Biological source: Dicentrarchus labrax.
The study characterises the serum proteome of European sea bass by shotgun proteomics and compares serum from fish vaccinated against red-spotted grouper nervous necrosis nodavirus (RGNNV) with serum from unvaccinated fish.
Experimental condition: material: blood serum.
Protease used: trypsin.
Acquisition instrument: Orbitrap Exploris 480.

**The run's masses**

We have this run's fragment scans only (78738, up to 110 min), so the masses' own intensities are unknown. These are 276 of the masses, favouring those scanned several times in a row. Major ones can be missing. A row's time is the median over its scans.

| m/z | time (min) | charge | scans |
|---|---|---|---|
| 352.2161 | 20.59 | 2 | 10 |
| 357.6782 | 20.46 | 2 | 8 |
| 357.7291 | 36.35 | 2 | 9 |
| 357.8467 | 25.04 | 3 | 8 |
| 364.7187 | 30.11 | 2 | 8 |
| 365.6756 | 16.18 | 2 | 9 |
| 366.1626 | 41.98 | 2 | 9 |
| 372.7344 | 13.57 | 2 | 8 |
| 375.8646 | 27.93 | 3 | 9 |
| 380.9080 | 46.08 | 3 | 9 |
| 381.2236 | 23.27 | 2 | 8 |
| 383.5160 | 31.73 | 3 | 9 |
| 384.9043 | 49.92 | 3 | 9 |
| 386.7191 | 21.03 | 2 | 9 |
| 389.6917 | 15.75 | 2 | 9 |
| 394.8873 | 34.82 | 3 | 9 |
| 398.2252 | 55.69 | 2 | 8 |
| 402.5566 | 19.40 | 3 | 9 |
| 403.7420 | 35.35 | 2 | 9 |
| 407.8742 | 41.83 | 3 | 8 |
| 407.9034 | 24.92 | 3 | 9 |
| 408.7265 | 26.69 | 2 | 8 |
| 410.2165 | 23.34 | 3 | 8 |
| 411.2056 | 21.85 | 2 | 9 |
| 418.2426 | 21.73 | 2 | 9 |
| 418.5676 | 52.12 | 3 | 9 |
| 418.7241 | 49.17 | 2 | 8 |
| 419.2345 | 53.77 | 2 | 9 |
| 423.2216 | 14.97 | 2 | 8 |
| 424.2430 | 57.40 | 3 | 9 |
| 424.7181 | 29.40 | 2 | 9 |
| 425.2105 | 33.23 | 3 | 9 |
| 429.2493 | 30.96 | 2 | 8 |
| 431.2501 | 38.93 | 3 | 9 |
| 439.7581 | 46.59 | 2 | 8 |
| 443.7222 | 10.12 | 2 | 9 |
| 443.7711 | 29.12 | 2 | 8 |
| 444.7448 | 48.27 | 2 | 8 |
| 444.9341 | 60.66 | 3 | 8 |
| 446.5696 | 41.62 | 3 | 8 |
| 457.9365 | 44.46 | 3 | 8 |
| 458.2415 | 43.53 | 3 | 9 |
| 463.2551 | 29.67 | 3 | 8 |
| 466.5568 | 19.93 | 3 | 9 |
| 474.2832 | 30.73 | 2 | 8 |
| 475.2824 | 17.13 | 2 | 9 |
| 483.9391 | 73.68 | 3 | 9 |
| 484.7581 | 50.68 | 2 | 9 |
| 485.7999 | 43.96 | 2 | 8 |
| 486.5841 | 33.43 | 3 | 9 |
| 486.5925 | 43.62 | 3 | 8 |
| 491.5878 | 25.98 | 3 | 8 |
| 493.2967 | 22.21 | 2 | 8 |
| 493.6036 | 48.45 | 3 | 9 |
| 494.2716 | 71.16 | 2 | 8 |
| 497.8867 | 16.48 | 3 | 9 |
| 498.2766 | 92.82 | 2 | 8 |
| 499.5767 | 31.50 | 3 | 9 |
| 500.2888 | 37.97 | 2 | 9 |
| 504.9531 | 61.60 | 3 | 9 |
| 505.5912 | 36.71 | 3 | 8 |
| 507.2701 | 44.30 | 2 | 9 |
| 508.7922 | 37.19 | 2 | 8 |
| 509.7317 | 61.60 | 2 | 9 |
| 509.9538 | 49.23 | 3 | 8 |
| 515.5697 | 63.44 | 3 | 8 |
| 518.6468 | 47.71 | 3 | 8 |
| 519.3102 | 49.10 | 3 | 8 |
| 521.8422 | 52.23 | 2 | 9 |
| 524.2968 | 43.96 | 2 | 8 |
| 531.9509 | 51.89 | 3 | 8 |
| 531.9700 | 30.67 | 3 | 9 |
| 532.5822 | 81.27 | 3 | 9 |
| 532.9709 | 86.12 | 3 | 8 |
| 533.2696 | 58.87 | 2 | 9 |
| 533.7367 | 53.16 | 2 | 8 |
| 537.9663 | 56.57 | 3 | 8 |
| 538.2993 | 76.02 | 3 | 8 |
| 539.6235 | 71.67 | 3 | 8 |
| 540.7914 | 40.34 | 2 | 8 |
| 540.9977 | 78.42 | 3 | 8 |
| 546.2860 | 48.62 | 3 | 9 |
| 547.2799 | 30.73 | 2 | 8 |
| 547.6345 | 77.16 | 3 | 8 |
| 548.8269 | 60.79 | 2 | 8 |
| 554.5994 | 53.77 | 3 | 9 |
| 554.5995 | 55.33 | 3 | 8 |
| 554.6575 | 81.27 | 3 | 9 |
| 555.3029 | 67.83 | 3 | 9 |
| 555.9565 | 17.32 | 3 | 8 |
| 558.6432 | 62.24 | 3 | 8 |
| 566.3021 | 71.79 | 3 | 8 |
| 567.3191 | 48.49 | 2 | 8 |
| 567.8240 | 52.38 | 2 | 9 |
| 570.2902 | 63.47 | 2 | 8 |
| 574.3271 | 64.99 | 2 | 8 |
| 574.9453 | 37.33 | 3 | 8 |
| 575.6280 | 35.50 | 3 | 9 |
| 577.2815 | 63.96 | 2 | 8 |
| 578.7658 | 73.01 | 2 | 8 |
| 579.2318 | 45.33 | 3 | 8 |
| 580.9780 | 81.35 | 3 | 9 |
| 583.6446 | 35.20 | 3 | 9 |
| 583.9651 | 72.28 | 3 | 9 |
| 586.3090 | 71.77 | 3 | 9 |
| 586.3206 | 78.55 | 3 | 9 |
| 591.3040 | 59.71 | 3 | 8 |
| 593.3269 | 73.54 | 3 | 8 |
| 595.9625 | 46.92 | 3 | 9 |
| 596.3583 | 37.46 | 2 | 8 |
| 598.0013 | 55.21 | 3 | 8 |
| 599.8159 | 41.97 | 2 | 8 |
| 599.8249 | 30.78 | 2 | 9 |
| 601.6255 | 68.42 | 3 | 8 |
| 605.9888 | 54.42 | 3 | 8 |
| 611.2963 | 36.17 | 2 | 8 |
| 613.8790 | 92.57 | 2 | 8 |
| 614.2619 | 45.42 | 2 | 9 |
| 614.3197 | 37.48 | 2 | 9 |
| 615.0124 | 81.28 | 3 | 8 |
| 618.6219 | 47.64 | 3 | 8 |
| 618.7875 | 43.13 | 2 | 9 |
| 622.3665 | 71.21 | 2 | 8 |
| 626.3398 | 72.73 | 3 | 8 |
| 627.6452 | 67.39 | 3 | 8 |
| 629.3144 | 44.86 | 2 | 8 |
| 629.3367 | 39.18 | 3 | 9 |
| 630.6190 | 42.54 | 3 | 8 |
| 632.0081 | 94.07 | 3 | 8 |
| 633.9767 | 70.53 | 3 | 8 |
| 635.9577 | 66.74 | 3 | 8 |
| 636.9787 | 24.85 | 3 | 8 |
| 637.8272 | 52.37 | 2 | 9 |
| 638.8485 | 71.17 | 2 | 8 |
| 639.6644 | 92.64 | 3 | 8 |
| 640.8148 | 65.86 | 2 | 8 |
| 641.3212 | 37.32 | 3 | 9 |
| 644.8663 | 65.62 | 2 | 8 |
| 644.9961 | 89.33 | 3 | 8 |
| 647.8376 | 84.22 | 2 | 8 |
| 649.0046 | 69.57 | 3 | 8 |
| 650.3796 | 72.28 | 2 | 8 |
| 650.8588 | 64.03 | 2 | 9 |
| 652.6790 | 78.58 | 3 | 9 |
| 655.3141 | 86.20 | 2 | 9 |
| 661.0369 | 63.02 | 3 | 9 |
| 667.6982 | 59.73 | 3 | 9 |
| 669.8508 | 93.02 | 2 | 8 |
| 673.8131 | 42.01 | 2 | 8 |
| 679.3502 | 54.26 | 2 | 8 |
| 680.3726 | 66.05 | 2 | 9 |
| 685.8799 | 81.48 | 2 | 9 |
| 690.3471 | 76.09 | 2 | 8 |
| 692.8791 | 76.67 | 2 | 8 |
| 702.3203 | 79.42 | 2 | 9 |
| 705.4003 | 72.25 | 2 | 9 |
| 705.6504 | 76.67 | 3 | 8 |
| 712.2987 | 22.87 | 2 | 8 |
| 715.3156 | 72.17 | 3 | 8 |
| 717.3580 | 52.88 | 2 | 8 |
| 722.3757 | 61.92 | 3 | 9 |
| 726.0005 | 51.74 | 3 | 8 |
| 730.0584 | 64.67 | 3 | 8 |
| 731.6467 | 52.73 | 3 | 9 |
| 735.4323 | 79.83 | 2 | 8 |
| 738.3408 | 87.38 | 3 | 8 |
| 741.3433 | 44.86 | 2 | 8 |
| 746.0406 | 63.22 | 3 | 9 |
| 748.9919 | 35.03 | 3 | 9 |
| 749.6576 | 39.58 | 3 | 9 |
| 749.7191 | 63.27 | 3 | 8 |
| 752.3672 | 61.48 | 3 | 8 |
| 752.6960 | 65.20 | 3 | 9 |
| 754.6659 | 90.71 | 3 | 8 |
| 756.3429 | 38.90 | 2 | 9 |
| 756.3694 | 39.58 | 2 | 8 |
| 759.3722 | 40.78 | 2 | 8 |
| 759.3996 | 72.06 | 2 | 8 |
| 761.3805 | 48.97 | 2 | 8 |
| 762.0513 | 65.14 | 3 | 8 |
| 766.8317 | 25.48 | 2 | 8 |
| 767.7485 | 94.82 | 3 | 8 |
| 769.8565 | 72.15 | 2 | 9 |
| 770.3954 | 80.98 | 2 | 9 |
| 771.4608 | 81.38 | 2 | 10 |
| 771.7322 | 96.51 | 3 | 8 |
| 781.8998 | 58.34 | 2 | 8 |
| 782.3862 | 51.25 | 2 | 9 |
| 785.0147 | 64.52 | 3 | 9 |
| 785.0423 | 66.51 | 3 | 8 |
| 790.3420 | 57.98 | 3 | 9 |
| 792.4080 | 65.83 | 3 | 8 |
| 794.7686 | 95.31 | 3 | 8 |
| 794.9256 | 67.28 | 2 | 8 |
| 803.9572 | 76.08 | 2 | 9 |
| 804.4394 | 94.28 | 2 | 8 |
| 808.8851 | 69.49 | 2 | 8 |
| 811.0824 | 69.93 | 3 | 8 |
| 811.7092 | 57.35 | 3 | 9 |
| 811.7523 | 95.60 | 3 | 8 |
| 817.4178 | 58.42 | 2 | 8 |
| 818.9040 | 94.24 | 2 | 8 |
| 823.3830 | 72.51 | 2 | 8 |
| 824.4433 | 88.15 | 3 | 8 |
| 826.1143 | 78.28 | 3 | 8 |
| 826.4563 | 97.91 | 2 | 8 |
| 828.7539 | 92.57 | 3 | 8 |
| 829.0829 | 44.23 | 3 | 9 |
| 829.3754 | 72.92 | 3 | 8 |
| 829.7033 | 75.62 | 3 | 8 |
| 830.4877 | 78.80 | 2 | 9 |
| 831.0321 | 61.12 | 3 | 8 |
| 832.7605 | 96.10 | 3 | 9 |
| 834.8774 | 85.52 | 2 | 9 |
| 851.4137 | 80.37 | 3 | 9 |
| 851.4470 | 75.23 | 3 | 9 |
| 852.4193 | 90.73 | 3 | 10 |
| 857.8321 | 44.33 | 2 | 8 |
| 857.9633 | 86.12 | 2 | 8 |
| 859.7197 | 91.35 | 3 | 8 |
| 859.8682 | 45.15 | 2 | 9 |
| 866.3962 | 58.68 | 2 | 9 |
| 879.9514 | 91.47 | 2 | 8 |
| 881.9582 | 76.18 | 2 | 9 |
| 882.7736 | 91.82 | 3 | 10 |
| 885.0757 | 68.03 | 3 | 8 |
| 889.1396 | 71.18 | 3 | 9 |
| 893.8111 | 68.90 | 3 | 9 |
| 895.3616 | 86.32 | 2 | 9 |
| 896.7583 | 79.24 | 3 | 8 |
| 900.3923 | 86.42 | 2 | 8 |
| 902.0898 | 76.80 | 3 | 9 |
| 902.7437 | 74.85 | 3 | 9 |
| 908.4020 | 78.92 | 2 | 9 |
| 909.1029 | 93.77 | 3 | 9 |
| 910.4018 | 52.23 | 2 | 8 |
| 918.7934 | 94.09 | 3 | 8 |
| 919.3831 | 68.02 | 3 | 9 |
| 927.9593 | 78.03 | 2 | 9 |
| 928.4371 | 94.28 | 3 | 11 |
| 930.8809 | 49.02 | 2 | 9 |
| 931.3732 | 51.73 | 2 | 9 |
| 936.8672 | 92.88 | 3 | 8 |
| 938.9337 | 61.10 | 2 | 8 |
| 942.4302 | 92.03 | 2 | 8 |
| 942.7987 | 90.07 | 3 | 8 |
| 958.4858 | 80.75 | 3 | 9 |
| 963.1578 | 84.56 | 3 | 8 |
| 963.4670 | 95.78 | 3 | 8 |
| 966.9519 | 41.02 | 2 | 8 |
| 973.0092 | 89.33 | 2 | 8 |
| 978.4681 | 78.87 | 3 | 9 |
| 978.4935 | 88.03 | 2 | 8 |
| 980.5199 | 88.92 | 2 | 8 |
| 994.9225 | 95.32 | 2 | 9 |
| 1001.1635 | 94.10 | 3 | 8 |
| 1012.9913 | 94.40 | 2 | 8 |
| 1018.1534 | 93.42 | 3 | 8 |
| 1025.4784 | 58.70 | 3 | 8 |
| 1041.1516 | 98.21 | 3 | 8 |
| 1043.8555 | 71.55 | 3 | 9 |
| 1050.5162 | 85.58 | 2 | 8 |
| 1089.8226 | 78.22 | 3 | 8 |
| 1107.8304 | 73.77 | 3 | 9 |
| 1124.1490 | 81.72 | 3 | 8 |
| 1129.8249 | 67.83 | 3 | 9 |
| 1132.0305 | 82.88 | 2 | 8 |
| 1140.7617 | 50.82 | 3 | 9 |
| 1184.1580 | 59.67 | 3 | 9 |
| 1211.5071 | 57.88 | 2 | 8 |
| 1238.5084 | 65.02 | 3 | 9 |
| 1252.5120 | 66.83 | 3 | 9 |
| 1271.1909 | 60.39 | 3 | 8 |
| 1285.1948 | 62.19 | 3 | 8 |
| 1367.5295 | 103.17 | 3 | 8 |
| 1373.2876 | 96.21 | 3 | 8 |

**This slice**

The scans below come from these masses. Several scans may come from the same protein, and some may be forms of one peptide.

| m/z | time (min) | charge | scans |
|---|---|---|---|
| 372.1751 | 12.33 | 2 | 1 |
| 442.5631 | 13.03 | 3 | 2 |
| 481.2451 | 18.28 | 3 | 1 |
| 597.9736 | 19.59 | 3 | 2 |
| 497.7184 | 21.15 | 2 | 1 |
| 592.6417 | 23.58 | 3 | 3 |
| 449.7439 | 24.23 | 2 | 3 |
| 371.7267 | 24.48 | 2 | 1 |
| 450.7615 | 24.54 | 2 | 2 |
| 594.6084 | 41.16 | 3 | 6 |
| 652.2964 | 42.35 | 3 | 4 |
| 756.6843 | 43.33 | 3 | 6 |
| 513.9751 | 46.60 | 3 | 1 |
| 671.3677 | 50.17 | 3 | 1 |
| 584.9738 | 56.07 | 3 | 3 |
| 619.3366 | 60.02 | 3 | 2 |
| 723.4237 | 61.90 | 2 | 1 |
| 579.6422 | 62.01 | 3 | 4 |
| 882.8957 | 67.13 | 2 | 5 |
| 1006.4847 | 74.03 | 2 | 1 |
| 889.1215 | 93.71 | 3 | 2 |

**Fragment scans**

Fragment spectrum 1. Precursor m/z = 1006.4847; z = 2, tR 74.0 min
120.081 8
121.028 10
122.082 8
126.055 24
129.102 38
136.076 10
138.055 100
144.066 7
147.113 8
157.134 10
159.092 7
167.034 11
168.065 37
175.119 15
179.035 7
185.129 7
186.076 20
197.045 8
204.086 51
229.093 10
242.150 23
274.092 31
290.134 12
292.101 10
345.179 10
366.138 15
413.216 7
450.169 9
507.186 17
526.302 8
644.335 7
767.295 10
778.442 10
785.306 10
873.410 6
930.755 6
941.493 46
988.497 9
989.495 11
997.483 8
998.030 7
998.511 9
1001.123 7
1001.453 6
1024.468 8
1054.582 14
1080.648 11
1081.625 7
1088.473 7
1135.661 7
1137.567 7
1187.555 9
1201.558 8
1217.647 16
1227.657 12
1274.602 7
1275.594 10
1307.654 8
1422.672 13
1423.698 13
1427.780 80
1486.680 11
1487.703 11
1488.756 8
Matches: not identified

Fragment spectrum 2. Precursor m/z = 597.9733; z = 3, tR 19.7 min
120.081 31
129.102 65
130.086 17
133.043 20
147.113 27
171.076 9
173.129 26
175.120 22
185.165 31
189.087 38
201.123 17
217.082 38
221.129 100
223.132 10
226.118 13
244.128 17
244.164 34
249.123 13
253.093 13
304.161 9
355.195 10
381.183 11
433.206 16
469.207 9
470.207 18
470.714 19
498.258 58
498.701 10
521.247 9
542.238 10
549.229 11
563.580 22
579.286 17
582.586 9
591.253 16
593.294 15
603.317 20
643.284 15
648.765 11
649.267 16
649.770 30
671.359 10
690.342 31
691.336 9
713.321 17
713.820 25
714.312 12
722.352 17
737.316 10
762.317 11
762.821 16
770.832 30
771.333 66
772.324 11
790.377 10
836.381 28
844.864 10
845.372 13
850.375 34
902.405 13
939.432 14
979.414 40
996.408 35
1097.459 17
Matches: {"IVHDKPVTGTTTM(ox)YGR": 0.90}
Source protein: Beta-2-glycoprotein 1 (LOC127354283, A0A8C4HII0)
Labelled peaks:
| m/z | ion |
|---|---|
| 175.120 | y1 |
| 185.165 | a2 |
| 542.238 | y4 |
| 579.286 | y5-CH4SO |
| 643.284 | y5 |
| 690.342 | b13-H2O++ |
| 790.377 | y14++ |
| 845.372 | y7 |
| 902.405 | y8 |

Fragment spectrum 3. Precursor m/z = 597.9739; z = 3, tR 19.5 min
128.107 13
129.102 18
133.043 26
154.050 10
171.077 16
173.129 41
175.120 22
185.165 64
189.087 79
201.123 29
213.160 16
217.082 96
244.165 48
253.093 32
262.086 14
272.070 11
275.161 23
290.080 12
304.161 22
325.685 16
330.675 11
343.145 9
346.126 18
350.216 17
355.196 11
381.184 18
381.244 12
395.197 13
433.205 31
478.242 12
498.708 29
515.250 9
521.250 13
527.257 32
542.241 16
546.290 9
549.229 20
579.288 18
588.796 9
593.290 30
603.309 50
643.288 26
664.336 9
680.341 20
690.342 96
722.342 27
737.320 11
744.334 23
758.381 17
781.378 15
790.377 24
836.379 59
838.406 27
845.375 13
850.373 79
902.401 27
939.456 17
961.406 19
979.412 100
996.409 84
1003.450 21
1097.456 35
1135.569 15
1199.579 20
Same precursor as scan 2 and at about the same time. The peaks in common include scan 2's y1, y4, y5, y7, y8 and y14++.
Matches: {"IVHDKPVTGTTTM(ox)YGR": 0.99}
Source protein: Beta-2-glycoprotein 1 (LOC127354283, A0A8C4HII0)
Labelled peaks:
| m/z | ion |
|---|---|
| 175.120 | y1 |
| 185.165 | a2 |
| 213.160 | b2 |
| 350.216 | b3 |
| 355.196 | int. PVTG |
| 395.197 | y3 |
| 478.242 | y4-CH4SO |
| 527.257 | y14+++ |
| 542.241 | y4 |
| 579.288 | y5-CH4SO |
| 643.288 | y5 |
| 664.336 | y12++ |
| 690.342 | b13-H2O++ |
| 744.334 | y6 |
| 758.381 | y14-CH4SO++ |
| 781.378 | y14-H2O++ |
| 790.377 | y14++ |
| 838.406 | y8-CH4SO |
| 845.375 | y7 |
| 902.401 | y8 |
| 939.456 | y9-CH4SO |
| 1003.450 | y9 |
| 1135.569 | y11-CH4SO |
| 1199.579 | y11 |
Likely interfering peptide: SEEC(cam)SGLEER/2 at m/z 598.25, with b2 217.082, y2 304.161, b3 346.126, y3 433.205, y4 546.290, y5 603.309, y7 850.373, y8 979.412

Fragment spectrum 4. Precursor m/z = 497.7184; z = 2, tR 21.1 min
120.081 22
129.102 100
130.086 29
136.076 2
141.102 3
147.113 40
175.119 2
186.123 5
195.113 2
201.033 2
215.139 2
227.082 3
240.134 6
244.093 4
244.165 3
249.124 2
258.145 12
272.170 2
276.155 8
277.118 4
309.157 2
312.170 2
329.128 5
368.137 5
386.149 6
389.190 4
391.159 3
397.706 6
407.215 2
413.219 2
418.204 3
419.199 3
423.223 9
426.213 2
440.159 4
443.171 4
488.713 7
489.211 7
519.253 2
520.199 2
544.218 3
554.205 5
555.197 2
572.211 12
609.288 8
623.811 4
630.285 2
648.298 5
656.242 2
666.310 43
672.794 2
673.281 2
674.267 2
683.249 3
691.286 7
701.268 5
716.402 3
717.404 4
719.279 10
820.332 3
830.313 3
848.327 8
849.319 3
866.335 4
Matches: no peptide assigned

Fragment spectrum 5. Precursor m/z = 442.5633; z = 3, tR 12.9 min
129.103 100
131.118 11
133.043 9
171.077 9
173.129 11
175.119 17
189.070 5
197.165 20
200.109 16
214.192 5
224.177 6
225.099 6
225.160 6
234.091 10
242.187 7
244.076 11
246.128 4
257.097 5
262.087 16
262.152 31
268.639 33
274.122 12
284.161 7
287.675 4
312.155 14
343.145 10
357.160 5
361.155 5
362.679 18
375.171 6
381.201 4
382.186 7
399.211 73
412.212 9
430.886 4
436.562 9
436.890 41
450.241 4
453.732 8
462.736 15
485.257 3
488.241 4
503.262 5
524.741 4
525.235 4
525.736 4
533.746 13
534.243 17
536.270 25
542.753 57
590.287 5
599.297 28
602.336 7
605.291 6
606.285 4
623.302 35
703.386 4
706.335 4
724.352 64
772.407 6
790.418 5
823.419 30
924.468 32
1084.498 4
Matches: unknown

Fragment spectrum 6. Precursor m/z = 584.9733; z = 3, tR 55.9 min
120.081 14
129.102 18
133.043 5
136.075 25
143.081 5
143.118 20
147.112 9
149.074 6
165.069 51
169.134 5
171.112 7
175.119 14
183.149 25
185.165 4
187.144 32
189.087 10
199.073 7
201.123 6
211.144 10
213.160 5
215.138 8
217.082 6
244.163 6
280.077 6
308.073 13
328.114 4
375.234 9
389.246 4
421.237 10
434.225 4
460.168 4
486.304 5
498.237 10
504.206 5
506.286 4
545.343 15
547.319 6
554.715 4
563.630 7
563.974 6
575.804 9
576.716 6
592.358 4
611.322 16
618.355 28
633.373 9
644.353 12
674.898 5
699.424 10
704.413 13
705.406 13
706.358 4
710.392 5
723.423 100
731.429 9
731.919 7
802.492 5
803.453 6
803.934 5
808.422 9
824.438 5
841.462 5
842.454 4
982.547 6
Matches: {"M(ox)C(cam)PIPRPLQPLAMGR": 0.99}
Source protein: Beta-2-glycoprotein 1 (LOC127354283, A0A8C4HII0)
Labelled peaks:
| m/z | ion |
|---|---|
| 133.043 | imm(C(cam)) |
| 175.119 | y1 |
| 280.077 | a2 |
| 308.073 | b2 |
| 592.358 | int. PRPLQ |
| 618.355 | y11++ |
| 644.353 | y6 |
| 674.898 | y12++ |
| 723.423 | y13++ |
| 982.547 | y9 |

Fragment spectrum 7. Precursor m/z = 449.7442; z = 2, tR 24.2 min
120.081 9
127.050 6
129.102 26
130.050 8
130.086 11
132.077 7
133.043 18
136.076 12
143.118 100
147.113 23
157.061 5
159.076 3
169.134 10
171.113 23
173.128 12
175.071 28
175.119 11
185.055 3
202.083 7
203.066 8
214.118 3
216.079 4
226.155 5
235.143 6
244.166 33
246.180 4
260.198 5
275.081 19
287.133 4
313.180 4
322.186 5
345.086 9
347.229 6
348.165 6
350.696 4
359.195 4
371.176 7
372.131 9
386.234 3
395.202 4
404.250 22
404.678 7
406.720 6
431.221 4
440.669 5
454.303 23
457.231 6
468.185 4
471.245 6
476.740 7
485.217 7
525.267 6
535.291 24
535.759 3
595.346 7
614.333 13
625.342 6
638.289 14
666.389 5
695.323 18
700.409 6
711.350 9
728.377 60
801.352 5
Matches: {"AVNC(cam)PLPK": 0.99}
Source protein: Beta-2-glycoprotein 1 (LOC127354283, A0A8C4HII0)
Labelled peaks:
| m/z | ion |
|---|---|
| 129.102 | y1-H2O |
| 130.086 | y1-NH3 |
| 133.043 | imm(C(cam)) |
| 143.118 | a2 |
| 147.113 | y1 |
| 171.113 | b2 |
| 214.118 | int. VN |
| 226.155 | y2-H2O |
| 244.166 | y2 |
| 275.081 | int. NC(cam) |
| 371.176 | int. C(cam)PL |
| 372.131 | int. NC(cam)P |
| 454.303 | y4 |
| 485.217 | int. NC(cam)PL |
| 614.333 | y5 |
| 711.350 | y6-NH3 |
| 728.377 | y6 |
Likely interfering peptide: DSC(cam)MGSLK/2 at m/z 449.19, with b2 203.066, y2 260.198, y3 347.229, y4 404.250, y5 535.291, y6 695.323

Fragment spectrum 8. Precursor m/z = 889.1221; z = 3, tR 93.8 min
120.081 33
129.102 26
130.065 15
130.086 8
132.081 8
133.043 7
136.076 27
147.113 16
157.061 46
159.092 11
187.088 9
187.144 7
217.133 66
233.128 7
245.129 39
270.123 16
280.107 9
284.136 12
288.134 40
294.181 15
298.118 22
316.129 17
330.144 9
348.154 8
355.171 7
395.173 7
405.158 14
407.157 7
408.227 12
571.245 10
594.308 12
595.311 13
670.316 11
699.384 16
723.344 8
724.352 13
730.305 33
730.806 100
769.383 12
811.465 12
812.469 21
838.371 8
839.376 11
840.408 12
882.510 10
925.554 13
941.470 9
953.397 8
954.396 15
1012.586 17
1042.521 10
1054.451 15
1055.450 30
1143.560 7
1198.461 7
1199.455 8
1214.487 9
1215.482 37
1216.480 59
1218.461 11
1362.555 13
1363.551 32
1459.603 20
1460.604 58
Matches: {"HYTLALLLSPYSYTTTAVVTDAHQ": 0.99}
Source protein: Transthyretin (ttr, A0A8P4KCR1)
Labelled peaks:
| m/z | ion |
|---|---|
| 136.076 | imm(Y) |
| 284.136 | y2 |
| 355.171 | y3 |
| 571.245 | y5 |
| 670.316 | y6 |
| 699.384 | b6 |
| 769.383 | y7 |
| 812.469 | b7 |
| 840.408 | y8 |
| 925.554 | b8 |
| 941.470 | y9 |
| 1012.586 | b9 |
| 1042.521 | y10 |
| 1143.560 | y11 |

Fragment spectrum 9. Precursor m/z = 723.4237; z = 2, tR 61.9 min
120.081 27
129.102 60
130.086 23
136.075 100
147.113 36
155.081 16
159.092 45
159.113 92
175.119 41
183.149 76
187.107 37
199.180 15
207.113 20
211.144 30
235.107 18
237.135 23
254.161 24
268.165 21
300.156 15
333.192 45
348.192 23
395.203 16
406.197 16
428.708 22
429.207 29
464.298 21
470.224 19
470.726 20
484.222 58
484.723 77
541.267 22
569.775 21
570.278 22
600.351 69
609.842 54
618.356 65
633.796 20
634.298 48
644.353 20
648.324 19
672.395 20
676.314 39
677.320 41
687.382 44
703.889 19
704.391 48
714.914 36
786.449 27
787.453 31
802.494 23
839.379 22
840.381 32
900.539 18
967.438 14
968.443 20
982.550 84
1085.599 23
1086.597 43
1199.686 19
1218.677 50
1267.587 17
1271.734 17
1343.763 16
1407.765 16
Against scan 6, the neutral mass is about 307.07 Da lighter. The peaks in common include that scan's y1, y6, y9 and y11++.
Matches: {"PIPRPLQPLAMGR": 0.55}
Source protein: Beta-2-glycoprotein 1 (LOC127354283, A0A8C4HII0), if the peptide is right
Labelled peaks:
| m/z | ion |
|---|---|
| 175.119 | y1 |
| 183.149 | a2 |
| 211.144 | b2 |
| 464.298 | b4 |
| 609.842 | y11-NH3++ |
| 618.356 | y11++ |
| 644.353 | y6 |
| 714.914 | parent-NH3++ |
| 802.494 | b7 |
| 982.550 | y9 |
| 1218.677 | y11-NH3 |
| 1271.734 | b12 |

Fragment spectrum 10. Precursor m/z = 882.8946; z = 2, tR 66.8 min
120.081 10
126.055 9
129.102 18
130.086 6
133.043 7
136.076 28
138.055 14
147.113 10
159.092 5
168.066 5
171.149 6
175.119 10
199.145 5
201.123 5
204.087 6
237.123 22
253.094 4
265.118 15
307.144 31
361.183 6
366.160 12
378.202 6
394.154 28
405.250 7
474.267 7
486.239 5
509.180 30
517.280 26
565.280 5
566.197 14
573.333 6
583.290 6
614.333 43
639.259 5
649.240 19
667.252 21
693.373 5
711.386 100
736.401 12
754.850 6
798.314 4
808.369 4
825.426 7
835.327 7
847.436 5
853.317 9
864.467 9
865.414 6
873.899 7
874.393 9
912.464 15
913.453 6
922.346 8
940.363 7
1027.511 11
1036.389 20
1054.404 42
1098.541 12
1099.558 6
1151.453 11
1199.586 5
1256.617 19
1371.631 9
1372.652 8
Matches: {"C(pyrocam)LHDGTWSNPPPLC(cam)K": 0.75}
Source protein: Beta-2-glycoprotein 1 (LOC127354283, A0A8C4HII0), if the peptide is right
Labelled peaks:
| m/z | ion |
|---|---|
| 129.102 | y1-H2O |
| 130.086 | y1-NH3 |
| 133.043 | imm(C(cam)) |
| 147.113 | y1 |
| 159.092 | imm(W) |
| 253.094 | int. HD |
| 307.144 | y2 |
| 366.160 | a3 |
| 394.154 | b3 |
| 405.250 | int. PPPL |
| 509.180 | b4 |
| 517.280 | y4 |
| 565.280 | int. PPPLC(cam) |
| 566.197 | b5 |
| 614.333 | y5 |
| 639.259 | a6 |
| 649.240 | b6-H2O |
| 667.252 | b6 |
| 711.386 | y6 |
| 754.850 | y13++ |
| 825.426 | y7 |
| 835.327 | b7-H2O |
| 873.899 | parent-H2O++ |
| 874.393 | parent-H2O++ isotope |
| 912.464 | y8 |
| 922.346 | b8-H2O |
| 940.363 | b8 |
| 1036.389 | b9-H2O |
| 1054.404 | b9 |
| 1098.541 | y9 |
| 1151.453 | b10 |
| 1199.586 | y10 |
| 1256.617 | y11 |
| 1371.631 | y12 |

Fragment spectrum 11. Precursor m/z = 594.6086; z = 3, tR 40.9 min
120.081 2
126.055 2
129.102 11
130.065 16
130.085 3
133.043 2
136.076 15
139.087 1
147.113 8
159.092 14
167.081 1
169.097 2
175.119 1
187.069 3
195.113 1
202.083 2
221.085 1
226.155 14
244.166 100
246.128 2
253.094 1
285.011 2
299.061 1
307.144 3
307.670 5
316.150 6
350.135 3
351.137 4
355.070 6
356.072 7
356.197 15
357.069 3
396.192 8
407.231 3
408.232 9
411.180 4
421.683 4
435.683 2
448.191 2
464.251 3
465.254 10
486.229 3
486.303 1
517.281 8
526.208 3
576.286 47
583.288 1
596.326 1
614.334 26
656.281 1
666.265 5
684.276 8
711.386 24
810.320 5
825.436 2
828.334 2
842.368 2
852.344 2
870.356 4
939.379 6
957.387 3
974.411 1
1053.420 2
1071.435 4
Matches: {"C(cam)LHDGTWSNPPPLC(cam)K": 0.99}
Source protein: Beta-2-glycoprotein 1 (LOC127354283, A0A8C4HII0)
Labelled peaks:
| m/z | ion |
|---|---|
| 129.102 | y1-H2O |
| 130.085 | y1-NH3 |
| 133.043 | a1 |
| 147.113 | y1 |
| 159.092 | imm(W) |
| 246.128 | a2 |
| 307.144 | y2 |
| 307.670 | y5++ |
| 356.197 | y6++ |
| 411.180 | b3 |
| 435.683 | b7++ |
| 517.281 | y4 |
| 526.208 | b4 |
| 614.334 | y5 |
| 656.281 | a6 |
| 666.265 | b6-H2O |
| 684.276 | b6 |
| 711.386 | y6 |
| 825.436 | y7 |
| 852.344 | b7-H2O |
| 870.356 | b7 |
| 939.379 | b8-H2O |
| 957.387 | b8 |
| 1053.420 | b9-H2O |
| 1071.435 | b9 |

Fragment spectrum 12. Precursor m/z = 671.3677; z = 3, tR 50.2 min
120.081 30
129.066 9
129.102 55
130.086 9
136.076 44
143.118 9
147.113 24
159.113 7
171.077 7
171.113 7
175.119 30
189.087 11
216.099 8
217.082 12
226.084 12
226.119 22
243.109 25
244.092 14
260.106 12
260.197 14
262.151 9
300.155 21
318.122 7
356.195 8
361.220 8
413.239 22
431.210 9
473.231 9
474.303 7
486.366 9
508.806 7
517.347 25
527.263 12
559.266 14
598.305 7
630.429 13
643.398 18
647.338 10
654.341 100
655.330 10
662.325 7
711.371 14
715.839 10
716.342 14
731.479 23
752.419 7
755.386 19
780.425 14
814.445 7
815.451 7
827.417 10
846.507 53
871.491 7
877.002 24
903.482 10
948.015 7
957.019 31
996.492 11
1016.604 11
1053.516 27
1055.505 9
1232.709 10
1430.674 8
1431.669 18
Matches: {"VC(cam)GRPPITDGIDTLTLKR": 0.99}
Source protein: Beta-2-glycoprotein 1 (LOC127354283, A0A8C4HII0)
Labelled peaks:
| m/z | ion |
|---|---|
| 175.119 | y1 |
| 260.106 | b2 |
| 473.231 | b4 |
| 508.806 | y9++ |
| 517.347 | y4 |
| 527.263 | b10++ |
| 630.429 | y5 |
| 731.479 | y6 |
| 780.425 | b7 |
| 846.507 | y7 |
| 877.002 | y16++ |
| 948.015 | y17-H2O++ |
| 957.019 | y17++ |
| 996.492 | b9 |
| 1016.604 | y9 |
| 1053.516 | b10 |

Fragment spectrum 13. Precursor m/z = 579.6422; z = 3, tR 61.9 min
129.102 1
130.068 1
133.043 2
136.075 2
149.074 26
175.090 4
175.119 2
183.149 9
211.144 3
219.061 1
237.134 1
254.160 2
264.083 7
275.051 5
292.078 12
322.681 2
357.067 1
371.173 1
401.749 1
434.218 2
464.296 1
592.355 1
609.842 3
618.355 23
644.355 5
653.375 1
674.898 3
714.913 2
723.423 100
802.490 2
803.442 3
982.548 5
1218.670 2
Relative to scan 6, this peptide measures about 15.99 Da lighter. Recurring here: that scan's y1, y6, y9, y11++, y12++ and y13++. Shifted by that mass: scan 6's b2 to 292.078.
Matches: {"MC(cam)PIPRPLQPLAMGR": 0.99}
Source protein: Beta-2-glycoprotein 1 (LOC127354283, A0A8C4HII0)
Labelled peaks:
| m/z | ion |
|---|---|
| 133.043 | imm(C(cam)) |
| 175.119 | y1 |
| 183.149 | int. PI-CO |
| 211.144 | int. PI |
| 254.160 | int. PR |
| 264.083 | a2 |
| 292.078 | b2 |
| 322.681 | y6++ |
| 371.173 | int. C(cam)PI |
| 434.218 | y4 |
| 464.296 | int. PIPR |
| 592.355 | int. PRPLQ |
| 609.842 | y11-NH3++ |
| 618.355 | y11++ |
| 644.355 | y6 |
| 674.898 | y12++ |
| 714.913 | y13-NH3++ |
| 723.423 | y13++ |
| 803.442 | y14++ |
| 982.548 | y9 |
| 1218.670 | y11-NH3 |

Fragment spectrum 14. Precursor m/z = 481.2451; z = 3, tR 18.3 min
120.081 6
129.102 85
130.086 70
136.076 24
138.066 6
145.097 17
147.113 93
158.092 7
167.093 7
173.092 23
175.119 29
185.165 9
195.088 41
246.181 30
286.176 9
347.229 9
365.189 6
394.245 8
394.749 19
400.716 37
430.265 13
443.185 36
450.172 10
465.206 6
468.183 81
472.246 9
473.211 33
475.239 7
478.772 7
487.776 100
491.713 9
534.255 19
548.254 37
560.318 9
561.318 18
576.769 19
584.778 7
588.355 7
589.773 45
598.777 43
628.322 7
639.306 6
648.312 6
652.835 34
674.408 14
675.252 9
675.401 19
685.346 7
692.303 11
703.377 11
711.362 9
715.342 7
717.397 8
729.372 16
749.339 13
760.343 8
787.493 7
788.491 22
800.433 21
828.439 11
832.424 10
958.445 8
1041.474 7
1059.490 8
Matches: {"HGGTDTRC(cam)PLTVK": 0.99}
Source protein: Transthyretin (ttr, A0A8P4KCR1)
Labelled peaks:
| m/z | ion |
|---|---|
| 129.102 | y1-H2O |
| 130.086 | y1-NH3 |
| 147.113 | y1 |
| 167.093 | a2 |
| 195.088 | b2 |
| 246.181 | y2 |
| 347.229 | y3 |
| 443.185 | b8++ |
| 450.172 | b5-H2O |
| 468.183 | b5 |
| 475.239 | parent-H2O+++ |
| 478.772 | y8-H2O++ |
| 487.776 | y8++ |
| 491.713 | b9++ |
| 548.254 | b10++ |
| 589.773 | b11-H2O++ |
| 598.777 | b11++ |
| 639.306 | b12-H2O++ |
| 648.312 | b12++ |
| 652.835 | y12++ |
| 717.397 | y6 |

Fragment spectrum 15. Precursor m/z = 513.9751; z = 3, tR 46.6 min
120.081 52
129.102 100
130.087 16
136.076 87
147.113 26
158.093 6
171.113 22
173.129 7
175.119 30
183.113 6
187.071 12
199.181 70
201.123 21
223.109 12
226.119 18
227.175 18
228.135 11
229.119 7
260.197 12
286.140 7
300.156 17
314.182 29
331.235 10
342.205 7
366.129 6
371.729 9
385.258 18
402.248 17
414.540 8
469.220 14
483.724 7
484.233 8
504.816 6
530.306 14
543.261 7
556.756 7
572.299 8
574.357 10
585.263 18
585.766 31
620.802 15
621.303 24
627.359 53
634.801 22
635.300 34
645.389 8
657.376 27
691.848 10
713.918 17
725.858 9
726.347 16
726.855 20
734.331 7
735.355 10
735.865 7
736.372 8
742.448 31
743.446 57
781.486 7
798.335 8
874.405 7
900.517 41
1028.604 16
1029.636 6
Matches: {"ILDAVKGTPAGSVALK": 0.99}
Source protein: Transthyretin (ttr, A0A8P4KCR1)
Labelled peaks:
| m/z | ion |
|---|---|
| 129.102 | y1-H2O |
| 130.087 | y1-NH3 |
| 147.113 | y1 |
| 199.181 | a2 |
| 226.119 | int. PAG |
| 227.175 | b2 |
| 260.197 | y2 |
| 286.140 | int. DAV |
| 300.156 | int. LDA |
| 331.235 | y3 |
| 342.205 | b3 |
| 371.729 | y8++ |
| 574.357 | y6 |
| 645.389 | y7 |
| 657.376 | y14++ |
| 713.918 | y15++ |
| 742.448 | y8 |
| 900.517 | y10 |
| 1028.604 | y11 |

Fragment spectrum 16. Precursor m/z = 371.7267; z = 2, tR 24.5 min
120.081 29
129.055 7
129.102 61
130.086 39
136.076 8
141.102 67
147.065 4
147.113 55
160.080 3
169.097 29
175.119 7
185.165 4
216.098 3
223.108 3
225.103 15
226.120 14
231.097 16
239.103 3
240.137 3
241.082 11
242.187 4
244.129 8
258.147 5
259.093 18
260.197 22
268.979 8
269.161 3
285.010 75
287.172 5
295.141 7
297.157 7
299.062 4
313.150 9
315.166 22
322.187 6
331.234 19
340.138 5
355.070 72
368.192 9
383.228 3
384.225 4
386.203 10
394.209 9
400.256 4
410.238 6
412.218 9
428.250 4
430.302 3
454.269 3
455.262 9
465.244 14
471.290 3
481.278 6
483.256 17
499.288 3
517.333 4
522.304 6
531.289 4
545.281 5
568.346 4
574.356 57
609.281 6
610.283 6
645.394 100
Relative to scan 15, the neutral mass is about 797.46 Da lighter. The peaks in common include scan 15's y1, y2, y3, y6 and y7.
Matches: {"PAGSVALK": 0.99}
Source protein: Transthyretin (ttr, A0A8P4KCR1)
Labelled peaks:
| m/z | ion |
|---|---|
| 129.102 | y1-H2O |
| 130.086 | y1-NH3 |
| 141.102 | a2 |
| 147.113 | y1 |
| 169.097 | b2 |
| 216.098 | int. AGS |
| 226.120 | b3 |
| 242.187 | y2-H2O |
| 244.129 | int. GSV |
| 258.147 | int. SVA |
| 260.197 | y2 |
| 295.141 | b4-H2O |
| 313.150 | b4 |
| 315.166 | int. AGSV |
| 331.234 | y3 |
| 384.225 | a5 |
| 394.209 | b5-H2O |
| 412.218 | b5 |
| 430.302 | y4 |
| 455.262 | a6 |
| 465.244 | b6-H2O |
| 483.256 | b6 |
| 517.333 | y5 |
| 574.356 | y6 |
| 645.394 | y7 |

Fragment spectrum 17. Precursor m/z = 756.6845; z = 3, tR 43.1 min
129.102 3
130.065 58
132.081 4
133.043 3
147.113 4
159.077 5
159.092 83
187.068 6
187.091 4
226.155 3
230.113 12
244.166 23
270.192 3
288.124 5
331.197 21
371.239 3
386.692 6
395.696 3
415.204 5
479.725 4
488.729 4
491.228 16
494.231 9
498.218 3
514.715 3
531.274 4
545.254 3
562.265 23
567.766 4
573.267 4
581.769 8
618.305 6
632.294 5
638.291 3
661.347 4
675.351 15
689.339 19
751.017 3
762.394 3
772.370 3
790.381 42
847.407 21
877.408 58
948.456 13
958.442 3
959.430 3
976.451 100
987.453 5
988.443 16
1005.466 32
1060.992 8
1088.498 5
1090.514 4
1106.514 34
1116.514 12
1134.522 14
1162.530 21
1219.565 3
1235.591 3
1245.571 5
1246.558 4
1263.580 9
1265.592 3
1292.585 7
Matches: {"RLTC(cam)SATGEWTQSDLAC(cam)SPK": 0.98}
Source protein: Beta-2-glycoprotein 1 (LOC127354283, A0A8C4HII0)
Labelled peaks:
| m/z | ion |
|---|---|
| 129.102 | y1-H2O |
| 133.043 | imm(C(cam)) |
| 147.113 | y1 |
| 159.077 | int. SA |
| 159.092 | imm(W) |
| 226.155 | y2-H2O |
| 230.113 | int. TQ |
| 244.166 | y2 |
| 270.192 | b2 |
| 331.197 | y3 |
| 371.239 | b3 |
| 386.692 | b7-H2O++ |
| 395.696 | b7++ |
| 415.204 | b8-H2O++ |
| 479.725 | b9-H2O++ |
| 488.729 | b9++ |
| 491.228 | y4 |
| 494.231 | y9-H2O++ |
| 531.274 | b4 |
| 562.265 | y5 |
| 581.769 | b10++ |
| 618.305 | b5 |
| 632.294 | b11++ |
| 638.291 | y11-NH3++ |
| 661.347 | a6 |
| 675.351 | y6 |
| 689.339 | b6 |
| 762.394 | a7 |
| 772.370 | b7-H2O |
| 790.381 | b7 |
| 847.407 | b8 |
| 877.408 | y8 |
| 948.456 | a9 |
| 958.442 | b9-H2O |
| 959.430 | b9-NH3 |
| 976.451 | b9 |
| 987.453 | y9-H2O |
| 988.443 | y9-NH3 |
| 1005.466 | y9 |
| 1088.498 | y10-H2O |
| 1106.514 | y10 |
| 1134.522 | parent++ |
| 1162.530 | b10 |
| 1235.591 | a11 |
| 1245.571 | b11-H2O |
| 1246.558 | b11-NH3 |
| 1263.580 | b11 |
| 1292.585 | y11 |

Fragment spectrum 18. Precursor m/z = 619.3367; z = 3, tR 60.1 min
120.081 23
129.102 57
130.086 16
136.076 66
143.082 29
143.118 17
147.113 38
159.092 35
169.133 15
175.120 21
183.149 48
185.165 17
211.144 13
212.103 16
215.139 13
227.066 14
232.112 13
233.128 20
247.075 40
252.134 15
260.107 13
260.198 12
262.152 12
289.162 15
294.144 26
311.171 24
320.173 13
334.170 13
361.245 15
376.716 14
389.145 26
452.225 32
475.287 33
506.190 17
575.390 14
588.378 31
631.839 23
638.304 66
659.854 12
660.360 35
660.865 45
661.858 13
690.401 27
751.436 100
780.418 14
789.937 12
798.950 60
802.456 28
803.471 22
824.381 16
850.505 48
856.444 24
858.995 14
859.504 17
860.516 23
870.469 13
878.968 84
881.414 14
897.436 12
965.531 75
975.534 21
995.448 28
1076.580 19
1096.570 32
Against scan 12, the neutral mass is about 156.09 Da lighter. The peaks in common include that scan's b2 and b7. Shifted by that mass, divided by the ion's charge: that scan's y4 to 361.245 (y3 here), y7 to 690.401 (y6 here), y9 to 860.516 (y8 here), y16++ to 798.950 (y15++ here), y17++ to 878.968 (y16++ here).
Matches: {"VC(cam)GRPPITDGIDTLTLK": 0.99}
Source protein: Beta-2-glycoprotein 1 (LOC127354283, A0A8C4HII0)
Labelled peaks:
| m/z | ion |
|---|---|
| 129.102 | y1-H2O |
| 130.086 | y1-NH3 |
| 147.113 | y1 |
| 232.112 | a2 |
| 260.107 | b2 |
| 260.198 | y2 |
| 334.170 | b6++ |
| 361.245 | y3 |
| 690.401 | y6 |
| 780.418 | b7 |
| 789.937 | y15-H2O++ |
| 798.950 | y15++ |
| 860.516 | y8 |
| 878.968 | y16++ |
| 975.534 | y9 |
| 1076.580 | y10 |
Likely interfering peptide: AAMDVYLTQVK/2 at m/z 619.83, with b2 143.082, y4 475.287, y6 751.436, y7 850.505, y8 965.531, y9 1096.570

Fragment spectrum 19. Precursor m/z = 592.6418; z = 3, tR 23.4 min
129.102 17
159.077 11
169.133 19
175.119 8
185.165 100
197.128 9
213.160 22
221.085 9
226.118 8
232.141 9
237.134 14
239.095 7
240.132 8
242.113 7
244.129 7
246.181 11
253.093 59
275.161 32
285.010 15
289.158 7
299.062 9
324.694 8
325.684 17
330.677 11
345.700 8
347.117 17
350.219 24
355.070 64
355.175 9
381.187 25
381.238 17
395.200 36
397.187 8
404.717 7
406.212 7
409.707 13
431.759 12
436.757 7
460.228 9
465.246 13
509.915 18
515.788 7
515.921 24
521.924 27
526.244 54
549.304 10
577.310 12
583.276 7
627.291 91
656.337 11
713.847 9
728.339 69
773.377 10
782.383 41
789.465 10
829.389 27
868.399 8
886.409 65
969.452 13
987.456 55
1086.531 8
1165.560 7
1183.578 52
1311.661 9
Relative to scan 2, the neutral mass is about 15.99 Da lighter. The peaks in common include scan 2's y1. Shifted by that mass, divided by the ion's charge: scan 2's y4 to 526.244, y5 to 627.291, y7 to 829.389, y8 to 886.409, y14++ to 782.383.
Matches: {"IVHDKPVTGTTTMYGR": 0.99}
Source protein: Beta-2-glycoprotein 1 (LOC127354283, A0A8C4HII0)
Labelled peaks:
| m/z | ion |
|---|---|
| 159.077 | int. TG |
| 169.133 | int. PV-CO |
| 175.119 | y1 |
| 185.165 | a2 |
| 197.128 | int. PV |
| 213.160 | b2 |
| 232.141 | y2 |
| 237.134 | int. VH |
| 244.129 | int. DK |
| 253.093 | int. HD |
| 345.700 | b6++ |
| 350.219 | b3 |
| 381.187 | int. HDK |
| 395.200 | y3 |
| 436.757 | b8-H2O++ |
| 465.246 | b4 |
| 515.788 | b10-H2O++ |
| 521.924 | y14+++ |
| 526.244 | y4 |
| 627.291 | y5 |
| 656.337 | y12++ |
| 713.847 | y13++ |
| 728.339 | y6 |
| 773.377 | y14-H2O++ |
| 782.383 | y14++ |
| 789.465 | b7 |
| 829.389 | y7 |
| 868.399 | y8-H2O |
| 886.409 | y8 |
| 969.452 | y9-H2O |
| 987.456 | y9 |
| 1086.531 | y10 |
| 1165.560 | y11-H2O |
| 1183.578 | y11 |
| 1311.661 | y12 |

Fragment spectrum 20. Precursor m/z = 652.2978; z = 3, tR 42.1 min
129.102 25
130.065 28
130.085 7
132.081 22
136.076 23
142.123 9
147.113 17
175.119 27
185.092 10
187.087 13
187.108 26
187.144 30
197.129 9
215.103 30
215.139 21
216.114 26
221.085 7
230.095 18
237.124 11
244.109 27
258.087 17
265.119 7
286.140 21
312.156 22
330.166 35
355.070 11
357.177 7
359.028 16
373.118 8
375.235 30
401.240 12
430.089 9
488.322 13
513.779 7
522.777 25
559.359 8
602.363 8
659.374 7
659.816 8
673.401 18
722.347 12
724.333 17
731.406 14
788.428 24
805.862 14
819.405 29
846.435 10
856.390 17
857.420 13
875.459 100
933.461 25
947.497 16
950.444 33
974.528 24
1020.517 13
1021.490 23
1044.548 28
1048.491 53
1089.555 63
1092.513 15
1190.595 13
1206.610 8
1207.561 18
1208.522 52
Matches: {"GWTYEC(cam)NPPKAPSYER": 0.99}
Source protein: Beta-2-glycoprotein 1 (LOC127354283, A0A8C4HII0)
Labelled peaks:
| m/z | ion |
|---|---|
| 136.076 | imm(Y) |
| 175.119 | y1 |
| 216.114 | a2 |
| 244.109 | b2 |
| 522.777 | y9++ |
| 659.816 | y11++ |
| 722.347 | y6 |
| 724.333 | y12++ |
| 805.862 | y13++ |
| 856.390 | y14++ |
| 947.497 | y8 |
| 1044.548 | y9 |
Likely interfering peptide: LTDVSDNAITVR/2 at m/z 652.35, with b2 215.139, b3 330.166, y3 375.235, y4 488.322, y5 559.359, y6 673.401, y7 788.428, y8 875.459, y9 974.528, y10 1089.555, y11 1190.595

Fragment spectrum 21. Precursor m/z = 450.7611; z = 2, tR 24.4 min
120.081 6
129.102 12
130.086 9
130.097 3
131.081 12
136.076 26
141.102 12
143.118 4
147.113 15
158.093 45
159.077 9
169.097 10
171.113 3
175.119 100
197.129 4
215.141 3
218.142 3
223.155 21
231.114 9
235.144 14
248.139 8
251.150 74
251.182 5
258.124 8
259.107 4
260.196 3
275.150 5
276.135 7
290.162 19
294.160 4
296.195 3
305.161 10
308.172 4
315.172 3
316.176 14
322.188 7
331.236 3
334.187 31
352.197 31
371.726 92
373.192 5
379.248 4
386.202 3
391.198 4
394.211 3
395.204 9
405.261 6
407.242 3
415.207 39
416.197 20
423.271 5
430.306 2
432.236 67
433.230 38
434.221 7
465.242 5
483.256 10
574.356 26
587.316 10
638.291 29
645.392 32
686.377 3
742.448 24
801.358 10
Compared with scan 16, this peptide measures about 158.07 Da heavier. Recurring here: that scan's y1, y2, y3, y4, y6 and y7.
Matches: {"GTPAGSVALK": 0.99}
Source protein: Transthyretin (ttr, A0A8P4KCR1)
Labelled peaks:
| m/z | ion |
|---|---|
| 129.102 | y1-H2O |
| 130.086 | y1-NH3 |
| 131.081 | a2 |
| 147.113 | y1 |
| 159.077 | b2 |
| 260.196 | y2 |
| 331.236 | y3 |
| 371.726 | y8++ |
| 430.306 | y4 |
| 483.256 | int. PAGSVA |
| 574.356 | y6 |
| 645.392 | y7 |
| 742.448 | y8 |
Likely interfering peptide: VYGADYGR/2 at m/z 450.71, with y1 175.119, b4 391.198, y3 395.204, y6 638.291, y7 801.358

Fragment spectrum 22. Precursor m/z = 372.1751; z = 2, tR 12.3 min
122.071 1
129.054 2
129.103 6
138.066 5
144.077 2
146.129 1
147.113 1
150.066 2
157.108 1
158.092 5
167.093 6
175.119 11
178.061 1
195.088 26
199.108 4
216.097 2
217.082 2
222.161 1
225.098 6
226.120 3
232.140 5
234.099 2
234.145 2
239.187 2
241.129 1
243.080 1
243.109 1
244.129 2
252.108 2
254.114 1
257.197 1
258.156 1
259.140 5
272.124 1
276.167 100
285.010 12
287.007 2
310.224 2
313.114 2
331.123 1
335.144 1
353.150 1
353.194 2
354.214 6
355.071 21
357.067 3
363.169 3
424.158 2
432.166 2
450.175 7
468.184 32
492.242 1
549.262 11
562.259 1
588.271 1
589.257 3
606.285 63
Matches: {"HGGTDTR": 0.99}
Source protein: Transthyretin (ttr, A0A8P4KCR1)
Labelled peaks:
| m/z | ion |
|---|---|
| 157.108 | y1-H2O |
| 158.092 | y1-NH3 |
| 167.093 | a2 |
| 175.119 | y1 |
| 195.088 | b2 |
| 216.097 | int. GGT |
| 217.082 | int. TD |
| 234.099 | b3-H2O |
| 252.108 | b3 |
| 258.156 | y2-H2O |
| 259.140 | y2-NH3 |
| 276.167 | y2 |
| 331.123 | int. GGTD |
| 335.144 | b4-H2O |
| 363.169 | parent-H2O++ |
| 450.175 | b5-H2O |
| 468.184 | b5 |
| 492.242 | y4 |
| 549.262 | y5 |
| 588.271 | y6-H2O |
| 589.257 | y6-NH3 |
| 606.285 | y6 |

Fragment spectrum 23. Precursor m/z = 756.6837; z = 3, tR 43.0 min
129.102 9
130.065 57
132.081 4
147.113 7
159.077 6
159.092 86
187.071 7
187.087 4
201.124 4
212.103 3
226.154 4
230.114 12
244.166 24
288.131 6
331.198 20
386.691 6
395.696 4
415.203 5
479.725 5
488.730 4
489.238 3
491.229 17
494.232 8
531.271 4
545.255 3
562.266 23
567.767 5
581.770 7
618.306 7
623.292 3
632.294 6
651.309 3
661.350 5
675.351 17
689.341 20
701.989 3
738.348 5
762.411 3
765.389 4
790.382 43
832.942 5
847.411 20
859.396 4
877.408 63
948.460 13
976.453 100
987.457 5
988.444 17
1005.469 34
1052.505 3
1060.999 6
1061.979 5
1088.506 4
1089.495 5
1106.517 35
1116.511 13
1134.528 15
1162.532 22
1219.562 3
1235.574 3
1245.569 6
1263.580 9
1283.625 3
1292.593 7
Same precursor as scan 17 and at about the same time. The peaks in common include that scan's y3, y4, y5, y6, y8, y9, y10 and y11.
Matches: {"RLTC(cam)SATGEWTQSDLAC(cam)SPK": 0.99}
Source protein: Beta-2-glycoprotein 1 (LOC127354283, A0A8C4HII0)
Labelled peaks:
| m/z | ion |
|---|---|
| 129.102 | y1-H2O |
| 147.113 | y1 |
| 159.077 | int. SA |
| 159.092 | imm(W) |
| 187.071 | int. GE |
| 212.103 | int. TQ-H2O |
| 226.154 | y2-H2O |
| 230.114 | int. TQ |
| 244.166 | y2 |
| 331.198 | y3 |
| 386.691 | b7-H2O++ |
| 395.696 | b7++ |
| 415.203 | b8-H2O++ |
| 479.725 | b9-H2O++ |
| 488.730 | b9++ |
| 491.229 | y4 |
| 494.232 | y9-H2O++ |
| 531.271 | b4 |
| 562.266 | y5 |
| 581.770 | b10++ |
| 618.306 | b5 |
| 623.292 | b11-H2O++ |
| 632.294 | b11++ |
| 661.350 | a6 |
| 675.351 | y6 |
| 689.341 | b6 |
| 790.382 | b7 |
| 847.411 | b8 |
| 859.396 | y8-H2O |
| 877.408 | y8 |
| 948.460 | a9 |
| 976.453 | b9 |
| 987.457 | y9-H2O |
| 988.444 | y9-NH3 |
| 1005.469 | y9 |
| 1088.506 | y10-H2O |
| 1089.495 | y10-NH3 |
| 1106.517 | y10 |
| 1134.528 | parent++ |
| 1162.532 | b10 |
| 1245.569 | b11-H2O |
| 1263.580 | b11 |
| 1292.593 | y11 |

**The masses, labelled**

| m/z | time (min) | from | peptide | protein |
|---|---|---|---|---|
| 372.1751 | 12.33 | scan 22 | HGGTDTR | ttr |
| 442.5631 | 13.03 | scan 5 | unlabelled | - |
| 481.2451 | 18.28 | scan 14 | HGGTDTRC(cam)PLTVK | ttr |
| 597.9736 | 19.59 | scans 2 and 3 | IVHDKPVTGTTTM(ox)YGR | Beta-2-glycoprotein 1 (A0A8C4HII0) |
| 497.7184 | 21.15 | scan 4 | unlabelled | - |
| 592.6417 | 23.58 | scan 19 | IVHDKPVTGTTTMYGR | Beta-2-glycoprotein 1 (A0A8C4HII0) |
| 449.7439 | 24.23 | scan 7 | AVNC(cam)PLPK | Beta-2-glycoprotein 1 (A0A8C4HII0) |
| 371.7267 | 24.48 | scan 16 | PAGSVALK | ttr |
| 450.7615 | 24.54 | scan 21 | GTPAGSVALK | ttr |
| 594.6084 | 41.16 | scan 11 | C(cam)LHDGTWSNPPPLC(cam)K | Beta-2-glycoprotein 1 (A0A8C4HII0) |
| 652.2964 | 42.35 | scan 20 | GWTYEC(cam)NPPKAPSYER | Beta-2-glycoprotein 1 (A0A8C4HII0) |
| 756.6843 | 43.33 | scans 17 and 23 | RLTC(cam)SATGEWTQSDLAC(cam)SPK | Beta-2-glycoprotein 1 (A0A8C4HII0) |
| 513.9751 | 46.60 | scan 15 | ILDAVKGTPAGSVALK | ttr |
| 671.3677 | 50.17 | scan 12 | VC(cam)GRPPITDGIDTLTLKR | Beta-2-glycoprotein 1 (A0A8C4HII0) |
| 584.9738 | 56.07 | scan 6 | M(ox)C(cam)PIPRPLQPLAMGR | Beta-2-glycoprotein 1 (A0A8C4HII0) |
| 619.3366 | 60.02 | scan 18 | VC(cam)GRPPITDGIDTLTLK | Beta-2-glycoprotein 1 (A0A8C4HII0) |
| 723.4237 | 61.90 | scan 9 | PIPRPLQPLAMGR (uncertain) | Beta-2-glycoprotein 1 (A0A8C4HII0), if the peptide is right |
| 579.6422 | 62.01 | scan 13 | MC(cam)PIPRPLQPLAMGR | Beta-2-glycoprotein 1 (A0A8C4HII0) |
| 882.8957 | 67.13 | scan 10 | C(pyrocam)LHDGTWSNPPPLC(cam)K (uncertain) | Beta-2-glycoprotein 1 (A0A8C4HII0), if the peptide is right |
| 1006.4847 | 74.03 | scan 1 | unlabelled | - |
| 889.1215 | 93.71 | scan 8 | HYTLALLLSPYSYTTTAVVTDAHQ | ttr |

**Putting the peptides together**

- Scans 2, 3, 6, 7, 11, 12, 13, 17, 18, 19, 20 and 23: 8 peptides of Beta-2-glycoprotein 1 (LOC127354283, A0A8C4HII0). These scans cover residues 24-41, 66-100, 127-149 and 156-187 of its 362 residues. Scans 9 and 10 may belong here too.
- Scans 8, 14, 15, 16, 21 and 22: 6 peptides of Transthyretin (ttr, A0A8P4KCR1). These scans cover residues 27-55 and 128-151 of its 151 residues.